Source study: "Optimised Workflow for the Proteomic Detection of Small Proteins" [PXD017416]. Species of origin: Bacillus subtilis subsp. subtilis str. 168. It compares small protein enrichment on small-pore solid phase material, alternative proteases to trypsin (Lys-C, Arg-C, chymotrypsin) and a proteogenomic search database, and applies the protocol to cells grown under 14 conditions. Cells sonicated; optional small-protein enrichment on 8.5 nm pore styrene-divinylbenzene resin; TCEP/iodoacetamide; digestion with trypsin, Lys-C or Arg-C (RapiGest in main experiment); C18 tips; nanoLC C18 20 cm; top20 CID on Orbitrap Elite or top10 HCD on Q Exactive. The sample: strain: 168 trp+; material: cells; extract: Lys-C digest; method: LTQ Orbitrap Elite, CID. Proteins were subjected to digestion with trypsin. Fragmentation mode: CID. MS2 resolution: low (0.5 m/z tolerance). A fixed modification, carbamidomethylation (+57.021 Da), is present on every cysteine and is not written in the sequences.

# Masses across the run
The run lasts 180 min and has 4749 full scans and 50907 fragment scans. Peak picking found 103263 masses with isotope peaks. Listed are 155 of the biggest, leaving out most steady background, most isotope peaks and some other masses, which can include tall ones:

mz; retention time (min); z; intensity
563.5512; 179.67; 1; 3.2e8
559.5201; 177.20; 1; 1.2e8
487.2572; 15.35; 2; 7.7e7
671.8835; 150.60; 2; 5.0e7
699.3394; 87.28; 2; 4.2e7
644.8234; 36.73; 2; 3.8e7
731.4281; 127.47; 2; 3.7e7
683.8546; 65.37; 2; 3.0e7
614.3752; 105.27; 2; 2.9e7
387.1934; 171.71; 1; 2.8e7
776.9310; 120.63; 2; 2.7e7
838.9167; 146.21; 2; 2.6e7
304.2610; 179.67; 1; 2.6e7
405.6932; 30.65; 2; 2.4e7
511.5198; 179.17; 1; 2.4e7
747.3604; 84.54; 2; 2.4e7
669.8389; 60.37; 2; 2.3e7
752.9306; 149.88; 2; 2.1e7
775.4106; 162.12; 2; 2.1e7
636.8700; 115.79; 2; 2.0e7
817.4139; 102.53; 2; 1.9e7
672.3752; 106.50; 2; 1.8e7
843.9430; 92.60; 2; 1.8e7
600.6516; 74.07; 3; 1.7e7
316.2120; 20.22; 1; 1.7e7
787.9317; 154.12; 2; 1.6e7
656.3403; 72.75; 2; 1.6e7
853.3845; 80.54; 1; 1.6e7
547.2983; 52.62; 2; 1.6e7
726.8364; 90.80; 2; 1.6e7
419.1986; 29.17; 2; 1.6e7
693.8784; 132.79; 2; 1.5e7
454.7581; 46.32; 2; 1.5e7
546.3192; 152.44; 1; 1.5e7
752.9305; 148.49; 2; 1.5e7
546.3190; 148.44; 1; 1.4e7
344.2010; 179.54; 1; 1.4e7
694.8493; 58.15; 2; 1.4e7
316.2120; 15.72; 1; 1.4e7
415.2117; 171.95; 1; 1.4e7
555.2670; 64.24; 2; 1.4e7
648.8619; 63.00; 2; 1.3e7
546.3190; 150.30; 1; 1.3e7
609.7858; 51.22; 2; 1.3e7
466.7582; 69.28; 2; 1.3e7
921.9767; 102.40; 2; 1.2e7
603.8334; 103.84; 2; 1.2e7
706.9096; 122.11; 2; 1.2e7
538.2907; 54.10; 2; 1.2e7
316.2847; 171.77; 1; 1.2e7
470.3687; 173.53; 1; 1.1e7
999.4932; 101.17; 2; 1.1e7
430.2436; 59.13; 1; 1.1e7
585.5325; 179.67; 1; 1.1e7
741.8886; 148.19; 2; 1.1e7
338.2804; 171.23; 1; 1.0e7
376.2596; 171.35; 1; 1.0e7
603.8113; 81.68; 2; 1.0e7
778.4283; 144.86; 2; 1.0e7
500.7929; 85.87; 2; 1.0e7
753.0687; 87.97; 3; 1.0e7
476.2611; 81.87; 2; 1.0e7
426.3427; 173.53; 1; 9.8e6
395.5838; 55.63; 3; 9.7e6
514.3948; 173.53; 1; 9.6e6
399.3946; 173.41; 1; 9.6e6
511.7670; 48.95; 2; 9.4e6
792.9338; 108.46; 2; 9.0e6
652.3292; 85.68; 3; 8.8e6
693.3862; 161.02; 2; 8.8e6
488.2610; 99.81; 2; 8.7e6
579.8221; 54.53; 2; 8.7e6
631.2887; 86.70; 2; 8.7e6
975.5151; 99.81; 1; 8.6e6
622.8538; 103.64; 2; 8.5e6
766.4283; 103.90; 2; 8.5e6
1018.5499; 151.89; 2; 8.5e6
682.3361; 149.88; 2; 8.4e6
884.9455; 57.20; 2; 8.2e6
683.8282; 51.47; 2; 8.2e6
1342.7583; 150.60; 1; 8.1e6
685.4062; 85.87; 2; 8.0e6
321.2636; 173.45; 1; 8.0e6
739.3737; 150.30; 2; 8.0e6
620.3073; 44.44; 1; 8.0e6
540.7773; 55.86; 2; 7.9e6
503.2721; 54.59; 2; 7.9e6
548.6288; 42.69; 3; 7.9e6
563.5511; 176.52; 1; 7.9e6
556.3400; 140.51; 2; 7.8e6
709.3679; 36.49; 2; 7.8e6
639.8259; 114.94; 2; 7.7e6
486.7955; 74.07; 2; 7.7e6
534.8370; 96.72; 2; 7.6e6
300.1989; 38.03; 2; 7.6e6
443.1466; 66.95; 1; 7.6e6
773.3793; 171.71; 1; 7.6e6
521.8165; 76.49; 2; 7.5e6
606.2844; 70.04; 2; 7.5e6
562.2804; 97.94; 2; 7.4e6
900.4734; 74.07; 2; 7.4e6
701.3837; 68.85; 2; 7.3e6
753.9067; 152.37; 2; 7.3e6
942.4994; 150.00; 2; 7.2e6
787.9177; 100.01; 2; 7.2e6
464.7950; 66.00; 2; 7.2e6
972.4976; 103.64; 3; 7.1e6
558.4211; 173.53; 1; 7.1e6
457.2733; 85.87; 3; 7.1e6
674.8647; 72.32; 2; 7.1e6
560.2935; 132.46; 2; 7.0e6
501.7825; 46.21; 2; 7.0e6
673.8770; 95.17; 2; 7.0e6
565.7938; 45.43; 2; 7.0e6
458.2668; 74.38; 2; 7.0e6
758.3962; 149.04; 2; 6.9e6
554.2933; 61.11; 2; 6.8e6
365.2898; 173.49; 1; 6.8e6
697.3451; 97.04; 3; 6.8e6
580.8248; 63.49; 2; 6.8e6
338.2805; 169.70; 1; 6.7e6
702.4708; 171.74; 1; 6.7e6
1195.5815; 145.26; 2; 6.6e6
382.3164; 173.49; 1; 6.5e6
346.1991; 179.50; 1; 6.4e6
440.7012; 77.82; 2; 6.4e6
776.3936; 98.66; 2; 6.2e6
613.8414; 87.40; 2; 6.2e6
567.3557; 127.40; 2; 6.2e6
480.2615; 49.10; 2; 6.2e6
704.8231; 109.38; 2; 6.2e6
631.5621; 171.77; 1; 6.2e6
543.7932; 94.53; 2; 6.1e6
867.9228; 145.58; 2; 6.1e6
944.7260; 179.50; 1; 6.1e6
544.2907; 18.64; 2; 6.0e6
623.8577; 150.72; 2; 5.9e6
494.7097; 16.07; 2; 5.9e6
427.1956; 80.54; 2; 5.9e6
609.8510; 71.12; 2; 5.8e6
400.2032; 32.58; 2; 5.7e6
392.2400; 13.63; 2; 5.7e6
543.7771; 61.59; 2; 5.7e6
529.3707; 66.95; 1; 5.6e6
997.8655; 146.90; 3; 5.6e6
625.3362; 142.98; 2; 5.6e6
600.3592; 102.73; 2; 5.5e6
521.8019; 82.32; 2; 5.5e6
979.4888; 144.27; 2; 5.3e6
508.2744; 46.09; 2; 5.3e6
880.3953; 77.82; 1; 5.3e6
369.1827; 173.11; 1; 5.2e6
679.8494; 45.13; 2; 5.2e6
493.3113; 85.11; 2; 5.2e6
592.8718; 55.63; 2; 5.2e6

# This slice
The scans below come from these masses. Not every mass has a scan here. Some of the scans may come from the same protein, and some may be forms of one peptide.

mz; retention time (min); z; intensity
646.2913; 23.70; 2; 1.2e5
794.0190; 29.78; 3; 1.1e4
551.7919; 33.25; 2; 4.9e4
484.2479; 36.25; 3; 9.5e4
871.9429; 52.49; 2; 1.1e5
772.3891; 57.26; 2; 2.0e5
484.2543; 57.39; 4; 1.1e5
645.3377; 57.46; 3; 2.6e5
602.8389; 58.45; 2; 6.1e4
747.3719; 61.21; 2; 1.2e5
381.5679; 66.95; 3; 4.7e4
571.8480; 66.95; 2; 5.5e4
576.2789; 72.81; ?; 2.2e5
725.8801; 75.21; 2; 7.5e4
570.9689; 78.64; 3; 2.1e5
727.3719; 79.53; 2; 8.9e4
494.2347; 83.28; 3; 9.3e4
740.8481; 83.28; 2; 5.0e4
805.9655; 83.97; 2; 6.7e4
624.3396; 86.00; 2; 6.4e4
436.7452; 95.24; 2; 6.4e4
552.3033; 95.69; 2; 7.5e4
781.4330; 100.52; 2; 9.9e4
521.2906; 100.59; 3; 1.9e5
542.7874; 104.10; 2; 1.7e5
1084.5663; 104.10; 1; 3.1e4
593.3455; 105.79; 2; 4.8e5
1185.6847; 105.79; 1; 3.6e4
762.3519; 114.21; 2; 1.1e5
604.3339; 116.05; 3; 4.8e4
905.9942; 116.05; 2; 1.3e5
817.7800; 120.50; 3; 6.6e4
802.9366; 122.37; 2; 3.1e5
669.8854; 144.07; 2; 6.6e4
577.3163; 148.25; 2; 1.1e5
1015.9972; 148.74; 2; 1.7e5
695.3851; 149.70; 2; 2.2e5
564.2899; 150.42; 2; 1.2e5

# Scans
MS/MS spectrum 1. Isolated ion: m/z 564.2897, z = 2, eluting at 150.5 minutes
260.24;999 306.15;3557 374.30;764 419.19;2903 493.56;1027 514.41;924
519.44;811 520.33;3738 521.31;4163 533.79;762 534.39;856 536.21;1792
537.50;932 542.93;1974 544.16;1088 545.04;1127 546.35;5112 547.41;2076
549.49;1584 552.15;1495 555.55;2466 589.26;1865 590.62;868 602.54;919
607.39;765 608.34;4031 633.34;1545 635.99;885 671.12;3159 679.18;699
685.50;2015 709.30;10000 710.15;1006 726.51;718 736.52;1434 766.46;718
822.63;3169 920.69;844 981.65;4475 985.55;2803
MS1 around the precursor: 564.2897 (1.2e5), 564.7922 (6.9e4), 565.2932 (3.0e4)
What each peak is: y2 (260.24), y3 (374.30), y4 (521.31), y5 (608.34), y6 (709.30), y7 (822.63), y8 (985.55), b2 (306.15), b3 (419.19), b4 (520.33), b5 (607.39), b8 (981.65), b5-18 (589.26), a6 (726.51), prec-18^2+ (555.55), y6 isotope (710.15)
Ranked matches:
  (+43.01)-VYITSFNLQ | good, 90%
Protein: Flagellar protein FliL (fliL, P23452)

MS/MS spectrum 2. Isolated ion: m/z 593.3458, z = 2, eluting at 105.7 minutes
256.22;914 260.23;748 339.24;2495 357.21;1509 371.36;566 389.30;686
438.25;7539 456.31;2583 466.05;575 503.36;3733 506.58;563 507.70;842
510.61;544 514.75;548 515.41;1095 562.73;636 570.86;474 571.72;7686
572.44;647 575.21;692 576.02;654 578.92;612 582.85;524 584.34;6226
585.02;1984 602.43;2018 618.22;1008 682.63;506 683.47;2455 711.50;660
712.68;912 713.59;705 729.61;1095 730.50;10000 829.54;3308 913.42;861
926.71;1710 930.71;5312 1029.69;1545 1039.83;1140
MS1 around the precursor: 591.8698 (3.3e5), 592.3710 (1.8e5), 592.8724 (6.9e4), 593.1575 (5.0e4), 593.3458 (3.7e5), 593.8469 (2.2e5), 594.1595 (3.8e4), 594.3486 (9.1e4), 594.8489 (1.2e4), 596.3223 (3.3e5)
What each peak is: y2 (260.23), y3 (389.30), y4 (503.36), y5 (602.43), y6 (730.50), y7 (829.54), y8 (930.71), y8^2+ (466.05), y9 (1029.69), y9^2+ (515.41), b2 (256.22), b3 (357.21), b4 (456.31), b6 (683.47), b8 (926.71), y3-18 (371.36), b3-18 (339.24), b4-18 (438.25)
Ranked matches:
  (+43.01)-LVTVQVNELK | good, 90%
Protein: RQC P-site tRNA stabilizing factor (rqcP, P37557)

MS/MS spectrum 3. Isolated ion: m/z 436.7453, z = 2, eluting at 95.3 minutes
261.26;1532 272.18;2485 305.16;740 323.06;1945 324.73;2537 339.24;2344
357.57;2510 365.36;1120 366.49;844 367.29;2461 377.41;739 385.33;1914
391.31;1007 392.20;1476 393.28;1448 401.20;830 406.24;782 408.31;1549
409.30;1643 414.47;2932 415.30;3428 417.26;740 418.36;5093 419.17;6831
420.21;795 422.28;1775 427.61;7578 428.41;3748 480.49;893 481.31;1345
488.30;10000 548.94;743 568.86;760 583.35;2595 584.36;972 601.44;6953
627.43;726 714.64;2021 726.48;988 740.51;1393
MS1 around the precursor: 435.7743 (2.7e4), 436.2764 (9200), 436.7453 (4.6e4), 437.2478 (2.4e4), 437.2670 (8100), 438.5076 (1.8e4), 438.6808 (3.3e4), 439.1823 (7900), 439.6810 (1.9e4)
What each peak is: y4 (488.30), y5 (601.44), y6 (714.64), b2 (272.18), b3 (385.33), b6 (726.48), b3-18 (367.29), b4-18 (481.31), prec-18^2+ (427.61)
Ranked matches:
  (+43.01)-DLLNNLK | fair, 75%
Protein: PTS system fructose-specific EIIA component (levD, P26379), if the peptide is right

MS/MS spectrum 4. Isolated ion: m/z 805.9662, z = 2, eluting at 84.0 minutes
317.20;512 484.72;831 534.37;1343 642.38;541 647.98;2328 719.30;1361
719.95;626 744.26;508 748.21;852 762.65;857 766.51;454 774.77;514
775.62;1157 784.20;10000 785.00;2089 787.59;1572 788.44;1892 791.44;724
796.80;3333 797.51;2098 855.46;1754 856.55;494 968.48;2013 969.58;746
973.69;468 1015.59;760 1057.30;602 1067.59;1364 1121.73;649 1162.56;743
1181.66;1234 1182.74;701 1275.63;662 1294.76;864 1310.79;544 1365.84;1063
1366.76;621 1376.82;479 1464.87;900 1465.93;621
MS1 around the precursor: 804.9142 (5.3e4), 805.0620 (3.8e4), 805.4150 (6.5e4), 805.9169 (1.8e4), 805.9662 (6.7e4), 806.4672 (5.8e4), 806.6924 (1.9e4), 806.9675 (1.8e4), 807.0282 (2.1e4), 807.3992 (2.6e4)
What each peak is: y3 (317.20), y12 (1310.79), b7 (855.46), b8 (968.48), b8^2+ (484.72), b9 (1067.59), b10 (1181.66), b11 (1294.76), b11^2+ (647.98), b12 (1365.84), b13 (1464.87), b9^2+ or y10-18^2+ (534.37), prec-18^2+ (796.80), b7 isotope (856.55), b8 isotope (969.58), b10 isotope (1182.74), b12 isotope (1366.76), b13 isotope (1465.93)
Ranked matches:
  (+43.01)-TRPQTVEIVNIAVK | tentative, 60%
Protein: Uncharacterized N-acetyltransferase YvbK (yvbK, O32248), if the peptide is right

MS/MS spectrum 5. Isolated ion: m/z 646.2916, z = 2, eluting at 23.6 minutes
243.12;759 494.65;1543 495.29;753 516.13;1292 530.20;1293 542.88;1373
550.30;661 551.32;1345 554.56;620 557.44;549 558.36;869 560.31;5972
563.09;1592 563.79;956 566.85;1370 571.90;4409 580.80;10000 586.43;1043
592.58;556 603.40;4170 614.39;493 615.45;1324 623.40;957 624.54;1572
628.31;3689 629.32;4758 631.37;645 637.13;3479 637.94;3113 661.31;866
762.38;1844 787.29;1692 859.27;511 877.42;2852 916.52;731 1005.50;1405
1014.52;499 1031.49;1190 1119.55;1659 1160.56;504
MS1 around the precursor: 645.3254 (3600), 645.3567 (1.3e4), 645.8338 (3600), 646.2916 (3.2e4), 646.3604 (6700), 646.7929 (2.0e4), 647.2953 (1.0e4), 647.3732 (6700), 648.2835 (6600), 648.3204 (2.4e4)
What each peak is: y5 (661.31), y6 (762.38), y7 (877.42), y8 (1005.50), y9 (1119.55), y9^2+ (560.31), b5 (530.20), b6 (631.37), b7 (787.29), b8 (916.52), b9 (1031.49), b10 (1160.56), b10^2+ (580.80), y2-18 (243.12), y7-18 (859.27), y9-18^2+ (551.32), b6-17 (614.39), b9-17 (1014.52), prec-18^2+ (637.13)
Ranked matches:
  TANQDTREDEL | firm, 99%
Protein: PTS system fructose-specific EIIA component (levD, P26379)

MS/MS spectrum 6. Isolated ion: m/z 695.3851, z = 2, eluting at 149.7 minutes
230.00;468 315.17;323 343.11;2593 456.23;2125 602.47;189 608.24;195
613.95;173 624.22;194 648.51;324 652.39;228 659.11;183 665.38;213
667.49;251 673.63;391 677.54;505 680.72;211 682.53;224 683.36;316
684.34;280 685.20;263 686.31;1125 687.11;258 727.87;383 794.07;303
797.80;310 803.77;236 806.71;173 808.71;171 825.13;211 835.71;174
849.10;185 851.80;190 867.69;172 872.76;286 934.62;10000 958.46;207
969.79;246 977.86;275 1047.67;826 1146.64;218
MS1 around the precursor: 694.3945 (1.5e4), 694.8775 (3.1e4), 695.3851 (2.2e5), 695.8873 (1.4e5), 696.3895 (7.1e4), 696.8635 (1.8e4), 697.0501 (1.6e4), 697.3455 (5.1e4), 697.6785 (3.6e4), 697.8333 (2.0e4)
What each peak is: y8 (934.62), y9 (1047.67), b2 (230.00), b3 (343.11), b4 (456.23), b8 (958.46), a3 (315.17), prec-18^2+ (686.31)
Ranked matches:
  (+43.01)-DALIPYIESVVK | speculative, 35%
Protein: Ribosome maturation factor RimM (rimM, O31740), if the peptide is right

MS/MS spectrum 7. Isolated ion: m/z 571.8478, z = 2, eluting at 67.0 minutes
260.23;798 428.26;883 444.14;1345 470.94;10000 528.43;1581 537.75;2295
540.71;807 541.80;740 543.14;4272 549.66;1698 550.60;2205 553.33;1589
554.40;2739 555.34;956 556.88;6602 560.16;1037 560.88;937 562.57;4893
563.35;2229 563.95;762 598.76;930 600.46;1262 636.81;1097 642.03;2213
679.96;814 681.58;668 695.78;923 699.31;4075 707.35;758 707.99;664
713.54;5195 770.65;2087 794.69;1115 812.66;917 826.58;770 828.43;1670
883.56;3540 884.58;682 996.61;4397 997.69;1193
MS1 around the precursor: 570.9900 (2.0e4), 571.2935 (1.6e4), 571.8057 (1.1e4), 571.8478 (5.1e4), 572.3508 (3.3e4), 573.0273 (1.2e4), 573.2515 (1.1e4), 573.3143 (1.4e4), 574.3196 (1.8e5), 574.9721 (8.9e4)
What each peak is: y2 (260.23), y5 (600.46), y6 (713.54), y7 (826.58), y8^2+ (470.94), y9^2+ (528.43), b6 (699.31), b8 (883.56), b9 (996.61), b6-18 (681.58), prec-18^2+ (562.57), b8 isotope (884.58), b9 isotope (997.69)
Ranked matches:
  SDNIIRLAIK | firm, 99%
Protein: Flagellar protein FliL (fliL, P23452)

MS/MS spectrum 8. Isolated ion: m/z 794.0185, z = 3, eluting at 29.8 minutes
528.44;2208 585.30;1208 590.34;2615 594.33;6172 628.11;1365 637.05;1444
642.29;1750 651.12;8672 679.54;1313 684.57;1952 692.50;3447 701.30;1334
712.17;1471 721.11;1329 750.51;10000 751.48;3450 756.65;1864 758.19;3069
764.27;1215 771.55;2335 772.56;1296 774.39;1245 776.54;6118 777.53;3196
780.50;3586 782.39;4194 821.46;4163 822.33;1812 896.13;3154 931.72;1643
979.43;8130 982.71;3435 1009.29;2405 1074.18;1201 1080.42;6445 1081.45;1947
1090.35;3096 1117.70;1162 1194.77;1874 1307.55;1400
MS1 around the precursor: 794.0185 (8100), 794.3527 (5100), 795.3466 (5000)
What each peak is: y5 (590.34), y6 (750.51), y9 (979.43), y10 (1080.42), y12 (1307.55), y13^2+ (712.17), y17^2+ (982.71), y19^2+ (1090.35), b10^2+ (594.33), b11^2+ (651.12), b12^2+ (701.30), b16^2+ (896.13), b18^2+ (1009.29), b20^2+ (1117.70), b10-18^2+ (585.30), b14-18^2+ or y14-18^2+ (771.55), y14^2+ or b14^2+ (780.50), b7 or y7 (821.46), y6 isotope (751.48), y10 isotope (1081.45)
Ranked matches:
  NSSQTFRHDNITGTACPECGK | firm, 99%
Protein: DNA topoisomerase 3 (topB, P96583)

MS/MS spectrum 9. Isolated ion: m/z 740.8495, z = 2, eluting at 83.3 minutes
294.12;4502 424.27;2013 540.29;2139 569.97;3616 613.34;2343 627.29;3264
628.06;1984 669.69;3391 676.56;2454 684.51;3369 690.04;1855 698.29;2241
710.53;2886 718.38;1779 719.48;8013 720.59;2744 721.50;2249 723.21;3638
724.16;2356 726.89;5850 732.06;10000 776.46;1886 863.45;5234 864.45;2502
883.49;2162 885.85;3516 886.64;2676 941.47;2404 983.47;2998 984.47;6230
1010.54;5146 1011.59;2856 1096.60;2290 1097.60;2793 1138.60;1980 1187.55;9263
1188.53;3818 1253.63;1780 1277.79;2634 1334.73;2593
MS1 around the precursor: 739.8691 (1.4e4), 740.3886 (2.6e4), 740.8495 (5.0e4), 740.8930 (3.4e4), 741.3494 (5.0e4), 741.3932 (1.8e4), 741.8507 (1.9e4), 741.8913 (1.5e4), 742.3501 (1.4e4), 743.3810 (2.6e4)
What each peak is: y2 (294.12), y4 (540.29), y6 (776.46), y7 (863.45), y8 (1010.54), y10 (1138.60), y10^2+ (569.97), y11 (1253.63), y11^2+ (627.29), y12^2+ (684.51), b9 (941.47), b11 (1187.55), b12 (1334.73), prec-18^2+ (732.06), y7 isotope (864.45), y8 isotope (1011.59), b11 isotope (1188.53)
Ranked matches:
  INDGAFSHVMDFK | firm, 99%
Protein: Ribonuclease 3 (rnc, P51833)

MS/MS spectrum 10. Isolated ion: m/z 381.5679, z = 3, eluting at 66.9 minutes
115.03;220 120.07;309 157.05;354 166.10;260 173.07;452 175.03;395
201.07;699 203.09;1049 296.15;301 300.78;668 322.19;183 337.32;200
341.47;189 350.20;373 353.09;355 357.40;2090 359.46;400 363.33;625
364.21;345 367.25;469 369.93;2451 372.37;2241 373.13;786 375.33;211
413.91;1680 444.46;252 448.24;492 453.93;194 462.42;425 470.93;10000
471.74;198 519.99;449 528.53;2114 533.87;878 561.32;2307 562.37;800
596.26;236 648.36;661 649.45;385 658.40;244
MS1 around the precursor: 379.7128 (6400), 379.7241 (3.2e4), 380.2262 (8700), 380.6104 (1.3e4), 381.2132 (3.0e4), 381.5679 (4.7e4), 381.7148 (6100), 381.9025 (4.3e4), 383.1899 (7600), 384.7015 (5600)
What each peak is: y4 (444.46), y5^2+ (300.78), y6^2+ (357.40), y7^2+ (413.91), y8^2+ (470.93), y9^2+ (528.53), b2 (203.09), b6^2+ (350.20), a2 (175.03)
Ranked matches:
  SDNIIRLAIK | firm, 99%
Protein: Flagellar protein FliL (fliL, P23452)

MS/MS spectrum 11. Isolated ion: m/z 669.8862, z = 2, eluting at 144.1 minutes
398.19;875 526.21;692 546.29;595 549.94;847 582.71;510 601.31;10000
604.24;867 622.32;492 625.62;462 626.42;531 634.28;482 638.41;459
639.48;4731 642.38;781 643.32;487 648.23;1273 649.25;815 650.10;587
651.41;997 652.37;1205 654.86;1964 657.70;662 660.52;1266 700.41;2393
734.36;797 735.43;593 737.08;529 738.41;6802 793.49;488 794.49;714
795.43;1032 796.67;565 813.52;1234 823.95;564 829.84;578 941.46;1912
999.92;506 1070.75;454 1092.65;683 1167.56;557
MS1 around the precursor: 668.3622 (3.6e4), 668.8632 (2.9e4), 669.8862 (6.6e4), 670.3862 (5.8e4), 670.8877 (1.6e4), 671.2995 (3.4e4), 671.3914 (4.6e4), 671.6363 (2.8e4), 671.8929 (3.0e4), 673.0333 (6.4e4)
What each peak is: y5 (601.31), y6 (700.41), y7 (813.52), y8 (941.46), y10 (1167.56), b3 (398.19), b4 (526.21), b5 (639.48), b6 (738.41), y7-18 (795.43), b5-17 (622.32)
Ranked matches:
  (+43.01)-QLLQLVPEDLK | good, 90%
Protein: DNA topoisomerase 3 (topB, P96583)

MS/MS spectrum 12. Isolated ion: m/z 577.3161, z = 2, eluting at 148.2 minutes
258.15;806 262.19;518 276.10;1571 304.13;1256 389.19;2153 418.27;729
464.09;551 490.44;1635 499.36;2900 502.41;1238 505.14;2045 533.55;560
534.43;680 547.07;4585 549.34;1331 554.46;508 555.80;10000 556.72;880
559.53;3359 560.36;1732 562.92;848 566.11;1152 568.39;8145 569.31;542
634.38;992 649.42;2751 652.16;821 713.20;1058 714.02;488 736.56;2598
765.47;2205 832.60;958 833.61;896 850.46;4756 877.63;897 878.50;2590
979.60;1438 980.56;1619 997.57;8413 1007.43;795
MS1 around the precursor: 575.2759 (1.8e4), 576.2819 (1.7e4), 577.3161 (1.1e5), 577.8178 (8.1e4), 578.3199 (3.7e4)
What each peak is: y3 (389.19), y4 (502.41), y5 (649.42), y6 (736.56), y7 (850.46), y8 (997.57), y8^2+ (499.36), b2 (304.13), b3 (418.27), b4 (505.14), b5 (652.16), b6 (765.47), b7 (878.50), b8 (1007.43), y2-18 (258.15), y8-17 (980.56), y8-18^2+ (490.44), b5-18 (634.38), y2 or a2 (276.10), y8-18 or a8 (979.60), prec-18^2+ (568.39)
Ranked matches:
  (+43.01)-LFNSFLIEK | good, 85%
Protein: DNA topoisomerase 3 (topB, P96583)

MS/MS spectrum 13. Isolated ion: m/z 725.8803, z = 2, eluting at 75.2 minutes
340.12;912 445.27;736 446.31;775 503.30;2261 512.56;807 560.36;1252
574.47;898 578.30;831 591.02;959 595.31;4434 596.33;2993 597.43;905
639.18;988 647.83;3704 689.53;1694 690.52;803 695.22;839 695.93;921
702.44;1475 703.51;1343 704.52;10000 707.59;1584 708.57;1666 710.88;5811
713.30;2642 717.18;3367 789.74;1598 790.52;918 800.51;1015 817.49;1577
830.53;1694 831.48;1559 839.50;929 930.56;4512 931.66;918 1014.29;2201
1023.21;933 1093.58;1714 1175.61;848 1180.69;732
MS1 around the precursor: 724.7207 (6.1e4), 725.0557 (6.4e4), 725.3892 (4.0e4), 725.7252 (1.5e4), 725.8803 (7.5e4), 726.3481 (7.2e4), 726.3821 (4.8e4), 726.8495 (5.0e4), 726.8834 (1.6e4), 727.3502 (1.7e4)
What each peak is: y5 (560.36), y6 (689.53), y7 (817.49), y8 (930.56), y9 (1093.58), y10 (1180.69), y10^2+ (591.02), y11^2+ (647.83), b7^2+ (446.31), b10 (1175.61), b3-18 (340.12), y4 or b4-18 (503.30), prec-18^2+ (717.18), y6 isotope (690.52), y8 isotope (931.66)
Ranked matches:
  (+43.01)-INSYLQEGKVEK | good, 85%
Protein: Flagellar protein FliL (fliL, P23452)

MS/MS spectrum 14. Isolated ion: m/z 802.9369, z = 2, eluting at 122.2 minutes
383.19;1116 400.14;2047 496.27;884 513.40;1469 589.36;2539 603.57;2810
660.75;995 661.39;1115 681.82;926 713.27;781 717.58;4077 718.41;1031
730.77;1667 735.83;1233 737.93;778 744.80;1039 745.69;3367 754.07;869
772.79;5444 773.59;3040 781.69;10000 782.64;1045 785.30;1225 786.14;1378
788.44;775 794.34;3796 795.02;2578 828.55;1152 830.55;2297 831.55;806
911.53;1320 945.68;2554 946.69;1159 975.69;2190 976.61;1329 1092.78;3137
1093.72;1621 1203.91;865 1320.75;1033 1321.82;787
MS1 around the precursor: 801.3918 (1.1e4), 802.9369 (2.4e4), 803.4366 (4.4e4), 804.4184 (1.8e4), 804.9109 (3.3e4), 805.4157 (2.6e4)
What each peak is: y5 (589.36), y6 (717.58), y7 (830.55), y8 (945.68), y9 (1092.78), y10^2+ (603.57), y11 (1320.75), b3 (400.14), b4 (513.40), b12^2+ (744.80), b3-17 (383.19), b4-17 (496.27), prec-18^2+ (794.34), y6 isotope (718.41), y7 isotope (831.55), y8 isotope (946.69), y9 isotope (1093.72), y11 isotope (1321.82)
Ranked matches:
  (+43.01)-QIDIFDIKRESVV | fair, 80%
Protein: Immunity protein YqcF (yqcF, P45941), if the peptide is right

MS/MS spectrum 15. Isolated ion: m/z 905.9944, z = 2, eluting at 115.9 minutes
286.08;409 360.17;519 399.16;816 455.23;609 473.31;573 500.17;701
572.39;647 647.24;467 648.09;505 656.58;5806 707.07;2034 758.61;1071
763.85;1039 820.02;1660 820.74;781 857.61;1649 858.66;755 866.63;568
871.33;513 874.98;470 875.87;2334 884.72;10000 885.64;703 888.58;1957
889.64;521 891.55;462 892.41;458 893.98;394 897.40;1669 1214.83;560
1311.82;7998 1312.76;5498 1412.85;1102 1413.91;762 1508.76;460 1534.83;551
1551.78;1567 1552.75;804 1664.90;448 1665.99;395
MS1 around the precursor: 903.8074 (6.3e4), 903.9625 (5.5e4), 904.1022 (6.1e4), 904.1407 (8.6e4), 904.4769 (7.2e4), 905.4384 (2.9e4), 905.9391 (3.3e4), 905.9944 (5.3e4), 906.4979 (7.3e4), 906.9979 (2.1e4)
What each peak is: y3 (360.17), y4 (473.31), y5 (572.39), y6 (758.61), y7 (857.61), y11 (1214.83), y12 (1311.82), y12^2+ (656.58), y13 (1412.85), y13^2+ (707.07), y14^2+ (763.85), y15^2+ (820.02), b2 (286.08), b3 (399.16), b4 (500.17), b15 (1664.90), y4-18 (455.23), y7 isotope (858.66), y12 isotope (1312.76), y13 isotope (1413.91), b15 isotope (1665.99)
Ranked matches:
  (+43.01)-EILTPGANDVWVIGRK | good, 90%
Protein: Ribosome maturation factor RimM (rimM, O31740)

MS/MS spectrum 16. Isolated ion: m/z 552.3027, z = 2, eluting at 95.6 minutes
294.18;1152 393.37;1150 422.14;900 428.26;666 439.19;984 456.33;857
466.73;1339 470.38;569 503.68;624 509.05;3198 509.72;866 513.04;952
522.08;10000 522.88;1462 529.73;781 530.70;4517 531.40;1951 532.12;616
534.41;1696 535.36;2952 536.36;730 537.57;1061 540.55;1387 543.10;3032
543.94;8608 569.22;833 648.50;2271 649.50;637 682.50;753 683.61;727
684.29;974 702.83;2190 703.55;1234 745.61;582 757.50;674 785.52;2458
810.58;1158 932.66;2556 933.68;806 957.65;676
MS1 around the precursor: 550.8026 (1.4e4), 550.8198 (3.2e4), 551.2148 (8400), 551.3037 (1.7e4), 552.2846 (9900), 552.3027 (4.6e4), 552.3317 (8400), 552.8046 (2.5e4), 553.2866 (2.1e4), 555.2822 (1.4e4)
What each peak is: y2 (294.18), y3 (422.14), y4 (535.36), y5 (648.50), y6 (785.52), y6^2+ (393.37), y7 (932.66), y7^2+ (466.73), b3 (456.33), b4 (569.22), b5 (682.50), b6 (810.58), b7 (957.65), b3-17 (439.19), a3 (428.26), prec-18^2+ (543.10), y4 isotope (536.36), y5 isotope (649.50), y7 isotope (933.68)
Ranked matches:
  (+43.01)-QFHLLQFK | good, 85%
Protein: Ribosome maturation factor RimM (rimM, O31740)

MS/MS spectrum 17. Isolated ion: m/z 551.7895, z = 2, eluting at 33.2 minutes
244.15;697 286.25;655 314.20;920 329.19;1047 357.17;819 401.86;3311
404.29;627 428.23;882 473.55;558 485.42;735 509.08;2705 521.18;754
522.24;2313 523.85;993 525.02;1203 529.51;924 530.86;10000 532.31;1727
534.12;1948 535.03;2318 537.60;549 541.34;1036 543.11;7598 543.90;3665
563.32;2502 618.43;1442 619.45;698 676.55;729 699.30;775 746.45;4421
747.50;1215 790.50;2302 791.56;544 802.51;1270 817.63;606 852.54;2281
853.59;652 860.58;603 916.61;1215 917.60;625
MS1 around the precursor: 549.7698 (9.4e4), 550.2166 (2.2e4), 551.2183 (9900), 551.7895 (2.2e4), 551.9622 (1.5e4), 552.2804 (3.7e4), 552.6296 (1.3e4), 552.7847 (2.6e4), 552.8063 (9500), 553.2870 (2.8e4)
What each peak is: y3 (404.29), y5 (618.43), y6 (746.45), y8 (916.61), b3 (244.15), b4 (357.17), b5 (485.42), b7 (699.30), a4 (329.19), prec-18^2+ (543.11), y5 isotope (619.45), y6 isotope (747.50), y8 isotope (917.60)
Ranked matches:
  GEGIQTLQEK | firm, 98%
Protein: PTS system fructose-specific EIIA component (levD, P26379)

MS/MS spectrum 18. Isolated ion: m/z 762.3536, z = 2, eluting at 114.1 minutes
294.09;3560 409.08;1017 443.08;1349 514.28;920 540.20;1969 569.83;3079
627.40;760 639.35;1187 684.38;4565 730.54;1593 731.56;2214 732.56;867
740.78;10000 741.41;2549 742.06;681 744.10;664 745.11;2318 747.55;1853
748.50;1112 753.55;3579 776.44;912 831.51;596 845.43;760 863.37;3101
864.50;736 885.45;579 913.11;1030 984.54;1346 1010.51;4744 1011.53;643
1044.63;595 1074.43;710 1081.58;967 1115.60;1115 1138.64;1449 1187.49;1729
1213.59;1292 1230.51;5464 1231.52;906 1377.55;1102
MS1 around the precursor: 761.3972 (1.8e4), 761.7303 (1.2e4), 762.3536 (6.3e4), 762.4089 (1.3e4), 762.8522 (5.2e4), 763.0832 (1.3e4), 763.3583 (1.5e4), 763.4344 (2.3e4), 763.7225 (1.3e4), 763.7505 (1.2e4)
Relative to scan 9, this peptide measures about 43.01 Da heavier. Shared peaks include scan 9's y4, y6, y7, y8, y10, y10^2+, y11^2+ and y12^2+. Moved by the same mass: scan 9's b9 to 984.54, b11 to 1230.51, b12 to 1377.55.
What each peak is: y2 (294.09), y3 (409.08), y4 (540.20), y5 (639.35), y6 (776.44), y7 (863.37), y8 (1010.51), y9 (1081.58), y10 (1138.64), y10^2+ (569.83), y11^2+ (627.40), y12^2+ (684.38), b4 (443.08), b5 (514.28), b8 (885.45), b9 (984.54), b10 (1115.60), b11 (1230.51), b12 (1377.55), y7-18 (845.43), b11-17 (1213.59), prec-18^2+ (753.55), y7 isotope (864.50), y8 isotope (1011.53), b11 isotope (1231.52)
Ranked matches:
  (+43.01)-INDGAFSHVMDFK | good, 90%
Protein: Ribonuclease 3 (rnc, P51833)

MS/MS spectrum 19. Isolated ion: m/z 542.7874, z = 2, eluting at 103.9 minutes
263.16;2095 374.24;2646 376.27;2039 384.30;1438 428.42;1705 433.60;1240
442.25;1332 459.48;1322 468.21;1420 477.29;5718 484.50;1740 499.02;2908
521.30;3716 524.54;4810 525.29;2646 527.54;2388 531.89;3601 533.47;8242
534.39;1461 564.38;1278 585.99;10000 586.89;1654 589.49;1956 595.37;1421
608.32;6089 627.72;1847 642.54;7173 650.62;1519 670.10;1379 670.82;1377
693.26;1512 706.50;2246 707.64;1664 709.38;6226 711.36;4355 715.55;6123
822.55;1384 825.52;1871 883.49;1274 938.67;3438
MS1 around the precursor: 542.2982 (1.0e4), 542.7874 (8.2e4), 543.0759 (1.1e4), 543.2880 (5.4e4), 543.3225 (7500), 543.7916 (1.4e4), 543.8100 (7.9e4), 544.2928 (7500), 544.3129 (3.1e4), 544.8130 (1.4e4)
Compared with scan 1, the neutral mass is about 43.00 Da lighter. The peaks in common include that scan's y3, y4, y5, y6 and y7. Moved by the same mass: scan 1's b2 to 263.16, b3 to 376.27, b4 to 477.29, b5 to 564.38, b8 to 938.67.
What each peak is: y3 (374.24), y4 (521.30), y5 (608.32), y6 (709.38), y7 (822.55), b2 (263.16), b3 (376.27), b4 (477.29), b5 (564.38), b6 (711.36), b7 (825.52), b8 (938.67), prec-18^2+ (533.47)
Ranked matches:
  VYITSFNLQ | firm, 99%
Protein: Flagellar protein FliL (fliL, P23452)

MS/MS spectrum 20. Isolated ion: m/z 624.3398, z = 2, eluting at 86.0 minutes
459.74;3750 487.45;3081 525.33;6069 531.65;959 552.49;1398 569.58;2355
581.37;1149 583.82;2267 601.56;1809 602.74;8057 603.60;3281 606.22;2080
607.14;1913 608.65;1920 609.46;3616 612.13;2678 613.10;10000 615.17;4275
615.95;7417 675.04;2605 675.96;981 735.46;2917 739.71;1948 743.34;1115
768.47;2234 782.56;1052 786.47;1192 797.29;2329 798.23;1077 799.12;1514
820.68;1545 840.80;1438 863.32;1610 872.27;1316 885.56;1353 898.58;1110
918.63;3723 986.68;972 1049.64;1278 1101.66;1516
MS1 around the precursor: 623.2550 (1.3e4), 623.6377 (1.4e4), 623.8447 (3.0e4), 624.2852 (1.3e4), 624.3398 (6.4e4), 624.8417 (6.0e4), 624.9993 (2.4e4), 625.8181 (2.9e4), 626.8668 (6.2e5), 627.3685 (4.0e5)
What each peak is: nothing assigned
Ranked matches: unassigned

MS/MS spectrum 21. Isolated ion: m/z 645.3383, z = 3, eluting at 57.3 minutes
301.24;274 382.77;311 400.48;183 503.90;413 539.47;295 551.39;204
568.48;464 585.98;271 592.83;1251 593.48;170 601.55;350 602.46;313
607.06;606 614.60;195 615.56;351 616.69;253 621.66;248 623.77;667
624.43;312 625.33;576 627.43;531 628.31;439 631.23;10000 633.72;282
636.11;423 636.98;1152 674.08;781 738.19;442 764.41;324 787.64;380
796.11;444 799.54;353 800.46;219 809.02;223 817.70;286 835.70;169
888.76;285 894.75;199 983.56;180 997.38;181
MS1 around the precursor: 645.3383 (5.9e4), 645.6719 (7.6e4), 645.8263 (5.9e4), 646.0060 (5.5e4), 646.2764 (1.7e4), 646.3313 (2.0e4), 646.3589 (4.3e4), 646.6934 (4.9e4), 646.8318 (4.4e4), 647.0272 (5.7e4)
What each peak is: y9^2+ (539.47), y11^2+ (625.33), y12^2+ (674.08), y13^2+ (738.19), y14^2+ (787.64), y16^2+ (888.76), y16^3+ (592.83)
Ranked matches:
  ASSDVKPGDELTVRFGQK | good, 90%
Protein: RQC P-site tRNA stabilizing factor (rqcP, P37557)

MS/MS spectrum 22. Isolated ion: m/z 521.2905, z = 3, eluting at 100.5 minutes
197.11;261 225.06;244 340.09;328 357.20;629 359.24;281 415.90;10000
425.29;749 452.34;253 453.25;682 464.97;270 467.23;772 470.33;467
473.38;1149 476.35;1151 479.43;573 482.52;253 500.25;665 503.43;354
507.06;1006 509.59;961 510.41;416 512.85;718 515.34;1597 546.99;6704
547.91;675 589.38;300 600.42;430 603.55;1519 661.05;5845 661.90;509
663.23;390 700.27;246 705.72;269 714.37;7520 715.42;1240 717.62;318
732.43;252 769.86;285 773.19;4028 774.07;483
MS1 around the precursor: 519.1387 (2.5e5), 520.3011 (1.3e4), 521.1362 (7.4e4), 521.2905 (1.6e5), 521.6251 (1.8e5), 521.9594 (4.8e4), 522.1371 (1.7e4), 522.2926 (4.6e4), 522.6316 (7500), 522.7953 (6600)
What each peak is: y5 (589.38), y7^2+ (415.90), y8^2+ (473.38), y9^2+ (546.99), y10^2+ (603.55), y11^2+ (661.05), b3 (357.20), b4 (470.33), b6 (732.43), b4-18 (452.34), b4-17 (453.25), prec-18^3+ (515.34)
Ranked matches:
  QIDIFDIKRESVV | firm, 99%
Protein: Immunity protein YqcF (yqcF, P45941)

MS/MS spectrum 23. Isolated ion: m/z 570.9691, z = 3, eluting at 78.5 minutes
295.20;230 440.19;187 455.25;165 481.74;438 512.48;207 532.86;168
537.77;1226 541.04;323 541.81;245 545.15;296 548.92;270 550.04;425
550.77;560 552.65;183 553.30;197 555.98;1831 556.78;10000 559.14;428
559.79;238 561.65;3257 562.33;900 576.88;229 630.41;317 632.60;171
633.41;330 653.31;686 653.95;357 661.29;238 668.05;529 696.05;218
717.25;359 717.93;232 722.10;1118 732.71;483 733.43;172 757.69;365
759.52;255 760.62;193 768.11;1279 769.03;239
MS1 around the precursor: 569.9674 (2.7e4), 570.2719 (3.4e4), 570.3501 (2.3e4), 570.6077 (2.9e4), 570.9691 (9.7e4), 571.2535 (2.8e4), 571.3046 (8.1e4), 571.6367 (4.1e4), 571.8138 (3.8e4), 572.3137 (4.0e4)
What each peak is: y6 (630.41), y7 (759.52), y11^2+ (653.31), y12^2+ (722.10), y14^3+ (537.77), b10^2+ (576.88), b11^2+ (633.41)
Ranked matches:
  (+43.01)-GPAHNREFEAIVSLK | speculative, 35%
Protein: Ribonuclease 3 (rnc, P51833), if the peptide is right

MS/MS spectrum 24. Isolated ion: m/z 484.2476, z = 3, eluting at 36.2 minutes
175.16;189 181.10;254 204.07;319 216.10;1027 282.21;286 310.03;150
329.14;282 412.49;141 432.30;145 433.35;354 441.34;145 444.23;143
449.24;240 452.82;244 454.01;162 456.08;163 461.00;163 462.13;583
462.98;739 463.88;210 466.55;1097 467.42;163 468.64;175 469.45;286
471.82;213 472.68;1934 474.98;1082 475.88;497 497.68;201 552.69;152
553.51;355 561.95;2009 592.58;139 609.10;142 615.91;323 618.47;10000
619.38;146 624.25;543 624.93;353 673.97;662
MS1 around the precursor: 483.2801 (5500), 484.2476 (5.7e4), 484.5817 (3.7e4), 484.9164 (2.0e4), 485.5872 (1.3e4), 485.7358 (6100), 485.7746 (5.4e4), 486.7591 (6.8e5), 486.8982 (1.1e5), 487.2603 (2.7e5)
What each peak is: y2 (204.07), y4 (474.98), y7^2+ (433.35), y8^2+ (497.68), y9^2+ (561.95), y10^2+ (618.47), b2 (216.10), b3 (329.14), b10^2+ (624.25)
Ranked matches:
  SQLQEYVQRDGK | firm, 99%
Protein: Ribonuclease 3 (rnc, P51833)

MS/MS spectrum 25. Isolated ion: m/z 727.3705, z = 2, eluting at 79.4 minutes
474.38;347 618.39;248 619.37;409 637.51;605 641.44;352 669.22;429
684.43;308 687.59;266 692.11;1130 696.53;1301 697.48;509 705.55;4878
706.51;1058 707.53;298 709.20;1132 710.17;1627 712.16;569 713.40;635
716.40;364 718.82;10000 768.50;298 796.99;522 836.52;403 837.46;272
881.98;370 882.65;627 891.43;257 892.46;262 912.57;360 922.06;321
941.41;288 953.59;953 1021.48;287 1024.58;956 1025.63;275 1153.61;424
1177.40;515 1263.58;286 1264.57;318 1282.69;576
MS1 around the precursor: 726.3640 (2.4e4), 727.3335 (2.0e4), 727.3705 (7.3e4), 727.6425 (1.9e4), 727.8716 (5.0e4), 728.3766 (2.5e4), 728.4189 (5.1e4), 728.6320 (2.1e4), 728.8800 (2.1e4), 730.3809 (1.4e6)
What each peak is: y4 (474.38), y5 (637.51), y6 (768.50), y7 (882.65), y8 (953.59), y9 (1024.58), y10 (1153.61), y11 (1282.69), y5-18 (619.37), prec-18^2+ (718.82), y9 isotope (1025.63)
Ranked matches:
  (+43.01)-KEEAANMYTILK | fair, 80%
  K(+43.01)EEAANMYTILK | speculative, 10%
Protein: RQC P-site tRNA stabilizing factor (rqcP, P37557)

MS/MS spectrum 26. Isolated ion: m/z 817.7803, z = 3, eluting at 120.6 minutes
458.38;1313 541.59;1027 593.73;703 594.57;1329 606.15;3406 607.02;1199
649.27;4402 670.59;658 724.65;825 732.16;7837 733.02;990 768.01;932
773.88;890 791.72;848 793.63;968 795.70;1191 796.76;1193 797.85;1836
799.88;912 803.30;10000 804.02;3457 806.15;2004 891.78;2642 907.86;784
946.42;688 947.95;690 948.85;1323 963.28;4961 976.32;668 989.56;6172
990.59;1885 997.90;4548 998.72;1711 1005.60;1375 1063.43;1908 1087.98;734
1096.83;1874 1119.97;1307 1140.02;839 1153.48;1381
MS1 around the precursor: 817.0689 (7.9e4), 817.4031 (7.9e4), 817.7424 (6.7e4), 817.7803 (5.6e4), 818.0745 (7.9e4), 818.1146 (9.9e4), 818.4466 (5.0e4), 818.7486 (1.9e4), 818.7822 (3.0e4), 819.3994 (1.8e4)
What each peak is: nothing assigned
Ranked matches: unknown

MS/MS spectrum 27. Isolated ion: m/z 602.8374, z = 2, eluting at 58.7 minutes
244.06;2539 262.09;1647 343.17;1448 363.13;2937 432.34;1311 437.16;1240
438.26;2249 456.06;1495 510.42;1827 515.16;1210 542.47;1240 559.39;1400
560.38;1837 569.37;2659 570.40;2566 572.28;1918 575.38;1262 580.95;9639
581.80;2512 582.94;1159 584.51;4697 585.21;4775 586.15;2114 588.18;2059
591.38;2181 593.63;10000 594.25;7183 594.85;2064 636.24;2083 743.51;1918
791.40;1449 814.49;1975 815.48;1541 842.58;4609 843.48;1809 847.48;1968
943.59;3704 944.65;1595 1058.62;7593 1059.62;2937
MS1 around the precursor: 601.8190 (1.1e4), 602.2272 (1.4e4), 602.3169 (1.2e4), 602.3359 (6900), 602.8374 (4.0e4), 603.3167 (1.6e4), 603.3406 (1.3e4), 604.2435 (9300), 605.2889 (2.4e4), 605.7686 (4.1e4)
What each peak is: y2 (262.09), y3 (363.13), y6 (636.24), b4 (569.37), b6 (743.51), b7 (842.58), b8 (943.59), b9 (1058.62), b3-18 (438.26), a7 (814.49), prec-18^2+ (593.63), b7 isotope (843.48), b8 isotope (944.65), b9 isotope (1059.62)
Ranked matches:
  RLWISSVTDK | firm, 99%
Protein: DNA topoisomerase 3 (topB, P96583)

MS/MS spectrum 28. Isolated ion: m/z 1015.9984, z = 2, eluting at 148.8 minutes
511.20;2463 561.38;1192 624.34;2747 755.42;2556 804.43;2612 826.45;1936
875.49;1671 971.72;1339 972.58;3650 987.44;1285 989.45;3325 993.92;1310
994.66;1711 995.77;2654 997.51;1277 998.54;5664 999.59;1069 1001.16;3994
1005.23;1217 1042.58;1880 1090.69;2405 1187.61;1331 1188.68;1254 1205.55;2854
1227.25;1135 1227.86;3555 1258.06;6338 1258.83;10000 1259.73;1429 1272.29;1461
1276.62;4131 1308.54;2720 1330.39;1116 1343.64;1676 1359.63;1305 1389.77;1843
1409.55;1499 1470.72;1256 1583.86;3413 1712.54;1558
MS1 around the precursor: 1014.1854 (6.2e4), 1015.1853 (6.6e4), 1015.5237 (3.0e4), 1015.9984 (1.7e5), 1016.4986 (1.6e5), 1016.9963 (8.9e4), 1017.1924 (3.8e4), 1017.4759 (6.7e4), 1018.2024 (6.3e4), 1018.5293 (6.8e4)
What each peak is: y5 (561.38), y7 (804.43), y8 (875.49), y9 (989.45), y10 (1090.69), y11 (1205.55), y12 (1276.62), y13 (1389.77), b7 (755.42), b8 (826.45), b10 (1042.58), b12 (1227.86), b14 (1470.72), b15 (1583.86), y11-18 (1187.61), b5-18 (511.20), b6-18 (624.34), y11-18 isotope (1188.68)
Ranked matches:
  (+43.01)-DAVISLLADTNADQIEGDK | fair, 80%
Protein: Flagellar protein FliL (fliL, P23452), if the peptide is right

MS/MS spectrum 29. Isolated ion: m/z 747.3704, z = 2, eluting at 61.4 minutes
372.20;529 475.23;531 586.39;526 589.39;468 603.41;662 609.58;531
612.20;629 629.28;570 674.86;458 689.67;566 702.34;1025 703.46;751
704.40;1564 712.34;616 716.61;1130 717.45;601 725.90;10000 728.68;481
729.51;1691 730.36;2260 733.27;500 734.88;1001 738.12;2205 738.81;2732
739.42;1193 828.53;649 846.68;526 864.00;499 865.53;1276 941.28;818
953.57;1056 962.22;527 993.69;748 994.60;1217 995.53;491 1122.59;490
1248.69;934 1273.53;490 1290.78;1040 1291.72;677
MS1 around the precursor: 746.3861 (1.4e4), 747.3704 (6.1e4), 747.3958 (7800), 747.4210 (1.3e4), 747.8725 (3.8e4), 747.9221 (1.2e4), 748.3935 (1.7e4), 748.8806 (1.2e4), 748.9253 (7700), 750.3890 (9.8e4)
What each peak is: y4 (475.23), y5 (603.41), y6 (702.34), y7 (865.53), y8 (994.60), y9 (1122.59), b3 (372.20), b5 (629.28), b10 (1290.78), y5-17 (586.39), b5-17 (612.20), b10-17 (1273.53), y8 isotope (995.53), b10 isotope (1291.72)
Ranked matches:
  (+43.01)-SQLQEYVQRDGK | fair, 80%
Protein: Ribonuclease 3 (rnc, P51833), if the peptide is right

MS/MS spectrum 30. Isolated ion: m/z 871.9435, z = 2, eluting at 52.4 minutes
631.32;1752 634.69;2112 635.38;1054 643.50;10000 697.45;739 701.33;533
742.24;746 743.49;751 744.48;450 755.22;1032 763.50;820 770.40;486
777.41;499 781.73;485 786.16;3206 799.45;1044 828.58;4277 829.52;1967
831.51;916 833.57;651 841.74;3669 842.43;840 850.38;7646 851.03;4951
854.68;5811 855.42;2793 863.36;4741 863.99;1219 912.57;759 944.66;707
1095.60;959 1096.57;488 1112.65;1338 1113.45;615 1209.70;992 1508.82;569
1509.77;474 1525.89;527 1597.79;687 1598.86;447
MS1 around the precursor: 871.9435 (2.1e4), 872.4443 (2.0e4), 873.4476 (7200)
What each peak is: y6 (631.32), y7 (744.48), y8 (831.51), y9 (944.66), y15^2+ (786.16), b7 (799.45), b8 (912.57), b10 (1112.65), b14 (1525.89), b14^2+ (763.50), y12-18^2+ (634.69), b10-17 (1095.60), b11-17 (1209.70), b14-17 (1508.82), y12^2+ or b6 (643.50), prec-18^2+ (863.36), b10-17 isotope (1096.57), b10 isotope (1113.45), b14-17 isotope (1509.77)
Ranked matches:
  (+43.01)-EVADQGRISINGNQAK | good, 85%
Protein: RQC P-site tRNA stabilizing factor (rqcP, P37557)

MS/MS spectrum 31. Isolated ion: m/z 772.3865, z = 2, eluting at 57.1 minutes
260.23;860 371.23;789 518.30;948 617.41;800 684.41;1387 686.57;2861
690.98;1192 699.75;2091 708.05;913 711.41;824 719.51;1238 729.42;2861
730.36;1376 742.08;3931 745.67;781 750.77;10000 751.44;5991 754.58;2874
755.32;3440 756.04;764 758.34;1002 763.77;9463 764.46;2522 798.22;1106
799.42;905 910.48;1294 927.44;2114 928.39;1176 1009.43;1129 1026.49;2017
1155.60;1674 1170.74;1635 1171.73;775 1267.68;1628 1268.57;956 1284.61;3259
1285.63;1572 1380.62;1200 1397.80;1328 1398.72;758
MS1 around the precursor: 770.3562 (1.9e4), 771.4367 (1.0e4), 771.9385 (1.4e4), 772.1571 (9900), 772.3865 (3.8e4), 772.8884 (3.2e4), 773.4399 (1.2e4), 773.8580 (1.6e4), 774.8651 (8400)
What each peak is: y2 (260.23), y4 (518.30), y5 (617.41), y11^2+ (686.57), b5 (684.41), b7 (927.44), b8 (1026.49), b9 (1155.60), b10 (1284.61), b11 (1397.80), y3-18 (371.23), y6-17 (729.42), b7-17 (910.48), b8-17 (1009.43), b10-17 (1267.68), b11-17 (1380.62), prec-18^2+ (763.77), y6-17 isotope (730.36), b7 isotope (928.39), b10-17 isotope (1268.57), b10 isotope (1285.63), b11 isotope (1398.72)
Ranked matches:
  (+43.01)-ERQNLNEVEELK | fair, 70%
Protein: Ribosome maturation factor RimM (rimM, O31740), if the peptide is right

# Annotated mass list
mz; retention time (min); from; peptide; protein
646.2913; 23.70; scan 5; TANQDTREDEL; levD
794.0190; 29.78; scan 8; NSSQTFRHDNITGTACPECGK; topB
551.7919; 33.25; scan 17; GEGIQTLQEK; levD
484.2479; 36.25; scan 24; SQLQEYVQRDGK; rnc
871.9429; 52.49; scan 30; (+43.01)-EVADQGRISINGNQAK; rqcP
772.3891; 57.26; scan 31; (+43.01)-ERQNLNEVEELK (uncertain); rimM, if the peptide is right
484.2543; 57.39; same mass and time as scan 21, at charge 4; ASSDVKPGDELTVRFGQK; rqcP
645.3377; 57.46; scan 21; ASSDVKPGDELTVRFGQK; rqcP
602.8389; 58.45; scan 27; RLWISSVTDK; topB
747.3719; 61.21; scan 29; (+43.01)-SQLQEYVQRDGK (uncertain); rnc, if the peptide is right
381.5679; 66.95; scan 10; SDNIIRLAIK; fliL
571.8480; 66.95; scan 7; SDNIIRLAIK; fliL
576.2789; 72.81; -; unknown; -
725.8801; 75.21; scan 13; (+43.01)-INSYLQEGKVEK; fliL
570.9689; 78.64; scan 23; (+43.01)-GPAHNREFEAIVSLK (only a guess); rnc, if the peptide is right
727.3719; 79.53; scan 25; (+43.01)-KEEAANMYTILK (site uncertain); rqcP
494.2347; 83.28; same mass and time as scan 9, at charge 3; INDGAFSHVMDFK; rnc
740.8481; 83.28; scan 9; INDGAFSHVMDFK; rnc
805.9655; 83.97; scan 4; (+43.01)-TRPQTVEIVNIAVK (uncertain); yvbK, if the peptide is right
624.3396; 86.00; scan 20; unknown; -
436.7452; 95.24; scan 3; (+43.01)-DLLNNLK (uncertain); levD, if the peptide is right
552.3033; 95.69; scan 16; (+43.01)-QFHLLQFK; rimM
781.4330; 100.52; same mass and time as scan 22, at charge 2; QIDIFDIKRESVV; yqcF
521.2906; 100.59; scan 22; QIDIFDIKRESVV; yqcF
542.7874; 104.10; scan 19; VYITSFNLQ; fliL
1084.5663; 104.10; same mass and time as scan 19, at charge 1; VYITSFNLQ; fliL
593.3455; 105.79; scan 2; (+43.01)-LVTVQVNELK; rqcP
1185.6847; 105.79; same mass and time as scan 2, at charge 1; (+43.01)-LVTVQVNELK; rqcP
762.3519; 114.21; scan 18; (+43.01)-INDGAFSHVMDFK; rnc
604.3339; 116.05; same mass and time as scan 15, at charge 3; (+43.01)-EILTPGANDVWVIGRK; rimM
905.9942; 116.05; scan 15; (+43.01)-EILTPGANDVWVIGRK; rimM
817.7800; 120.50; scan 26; unknown; -
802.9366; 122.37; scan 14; (+43.01)-QIDIFDIKRESVV (uncertain); yqcF, if the peptide is right
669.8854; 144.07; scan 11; (+43.01)-QLLQLVPEDLK; topB
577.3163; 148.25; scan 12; (+43.01)-LFNSFLIEK; topB
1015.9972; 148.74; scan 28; (+43.01)-DAVISLLADTNADQIEGDK (uncertain); fliL, if the peptide is right
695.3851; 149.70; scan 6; (+43.01)-DALIPYIESVVK (only a guess); rimM, if the peptide is right
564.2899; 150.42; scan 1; (+43.01)-VYITSFNLQ; fliL

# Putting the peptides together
- Scans 1, 7, 10, 13 and 19: 3 peptides of Flagellar protein FliL (fliL, P23452). These scans cover residues 59-68 and 120-140 of its 140 residues. Scan 28 may belong here too.
- Scans 2, 21, 25 and 30: 4 peptides of RQC P-site tRNA stabilizing factor (rqcP, P37557). These scans cover residues 21-64 and 69-80 of its 86 residues.
- Scans 5 and 17: 2 peptides of PTS system fructose-specific EIIA component (levD, P26379). These scans cover residues 38-47 and 136-146 of its 146 residues. Scan 3 may belong here too.
- Scans 8, 11, 12 and 27: 4 peptides of DNA topoisomerase 3 (topB, P96583). These scans cover residues 129-138, 525-533, 546-556 and 598-618 of its 727 residues.
- Scans 9, 18 and 24: 2 peptides of Ribonuclease 3 (rnc, P51833). These scans cover residues 165-189 of its 249 residues. Scans 23 and 29 may belong here too.
- Scans 15 and 16: 2 peptides of Ribosome maturation factor RimM (rimM, O31740). These scans cover residues 63-70 and 124-139 of its 174 residues. Scans 6 and 31 may belong here too.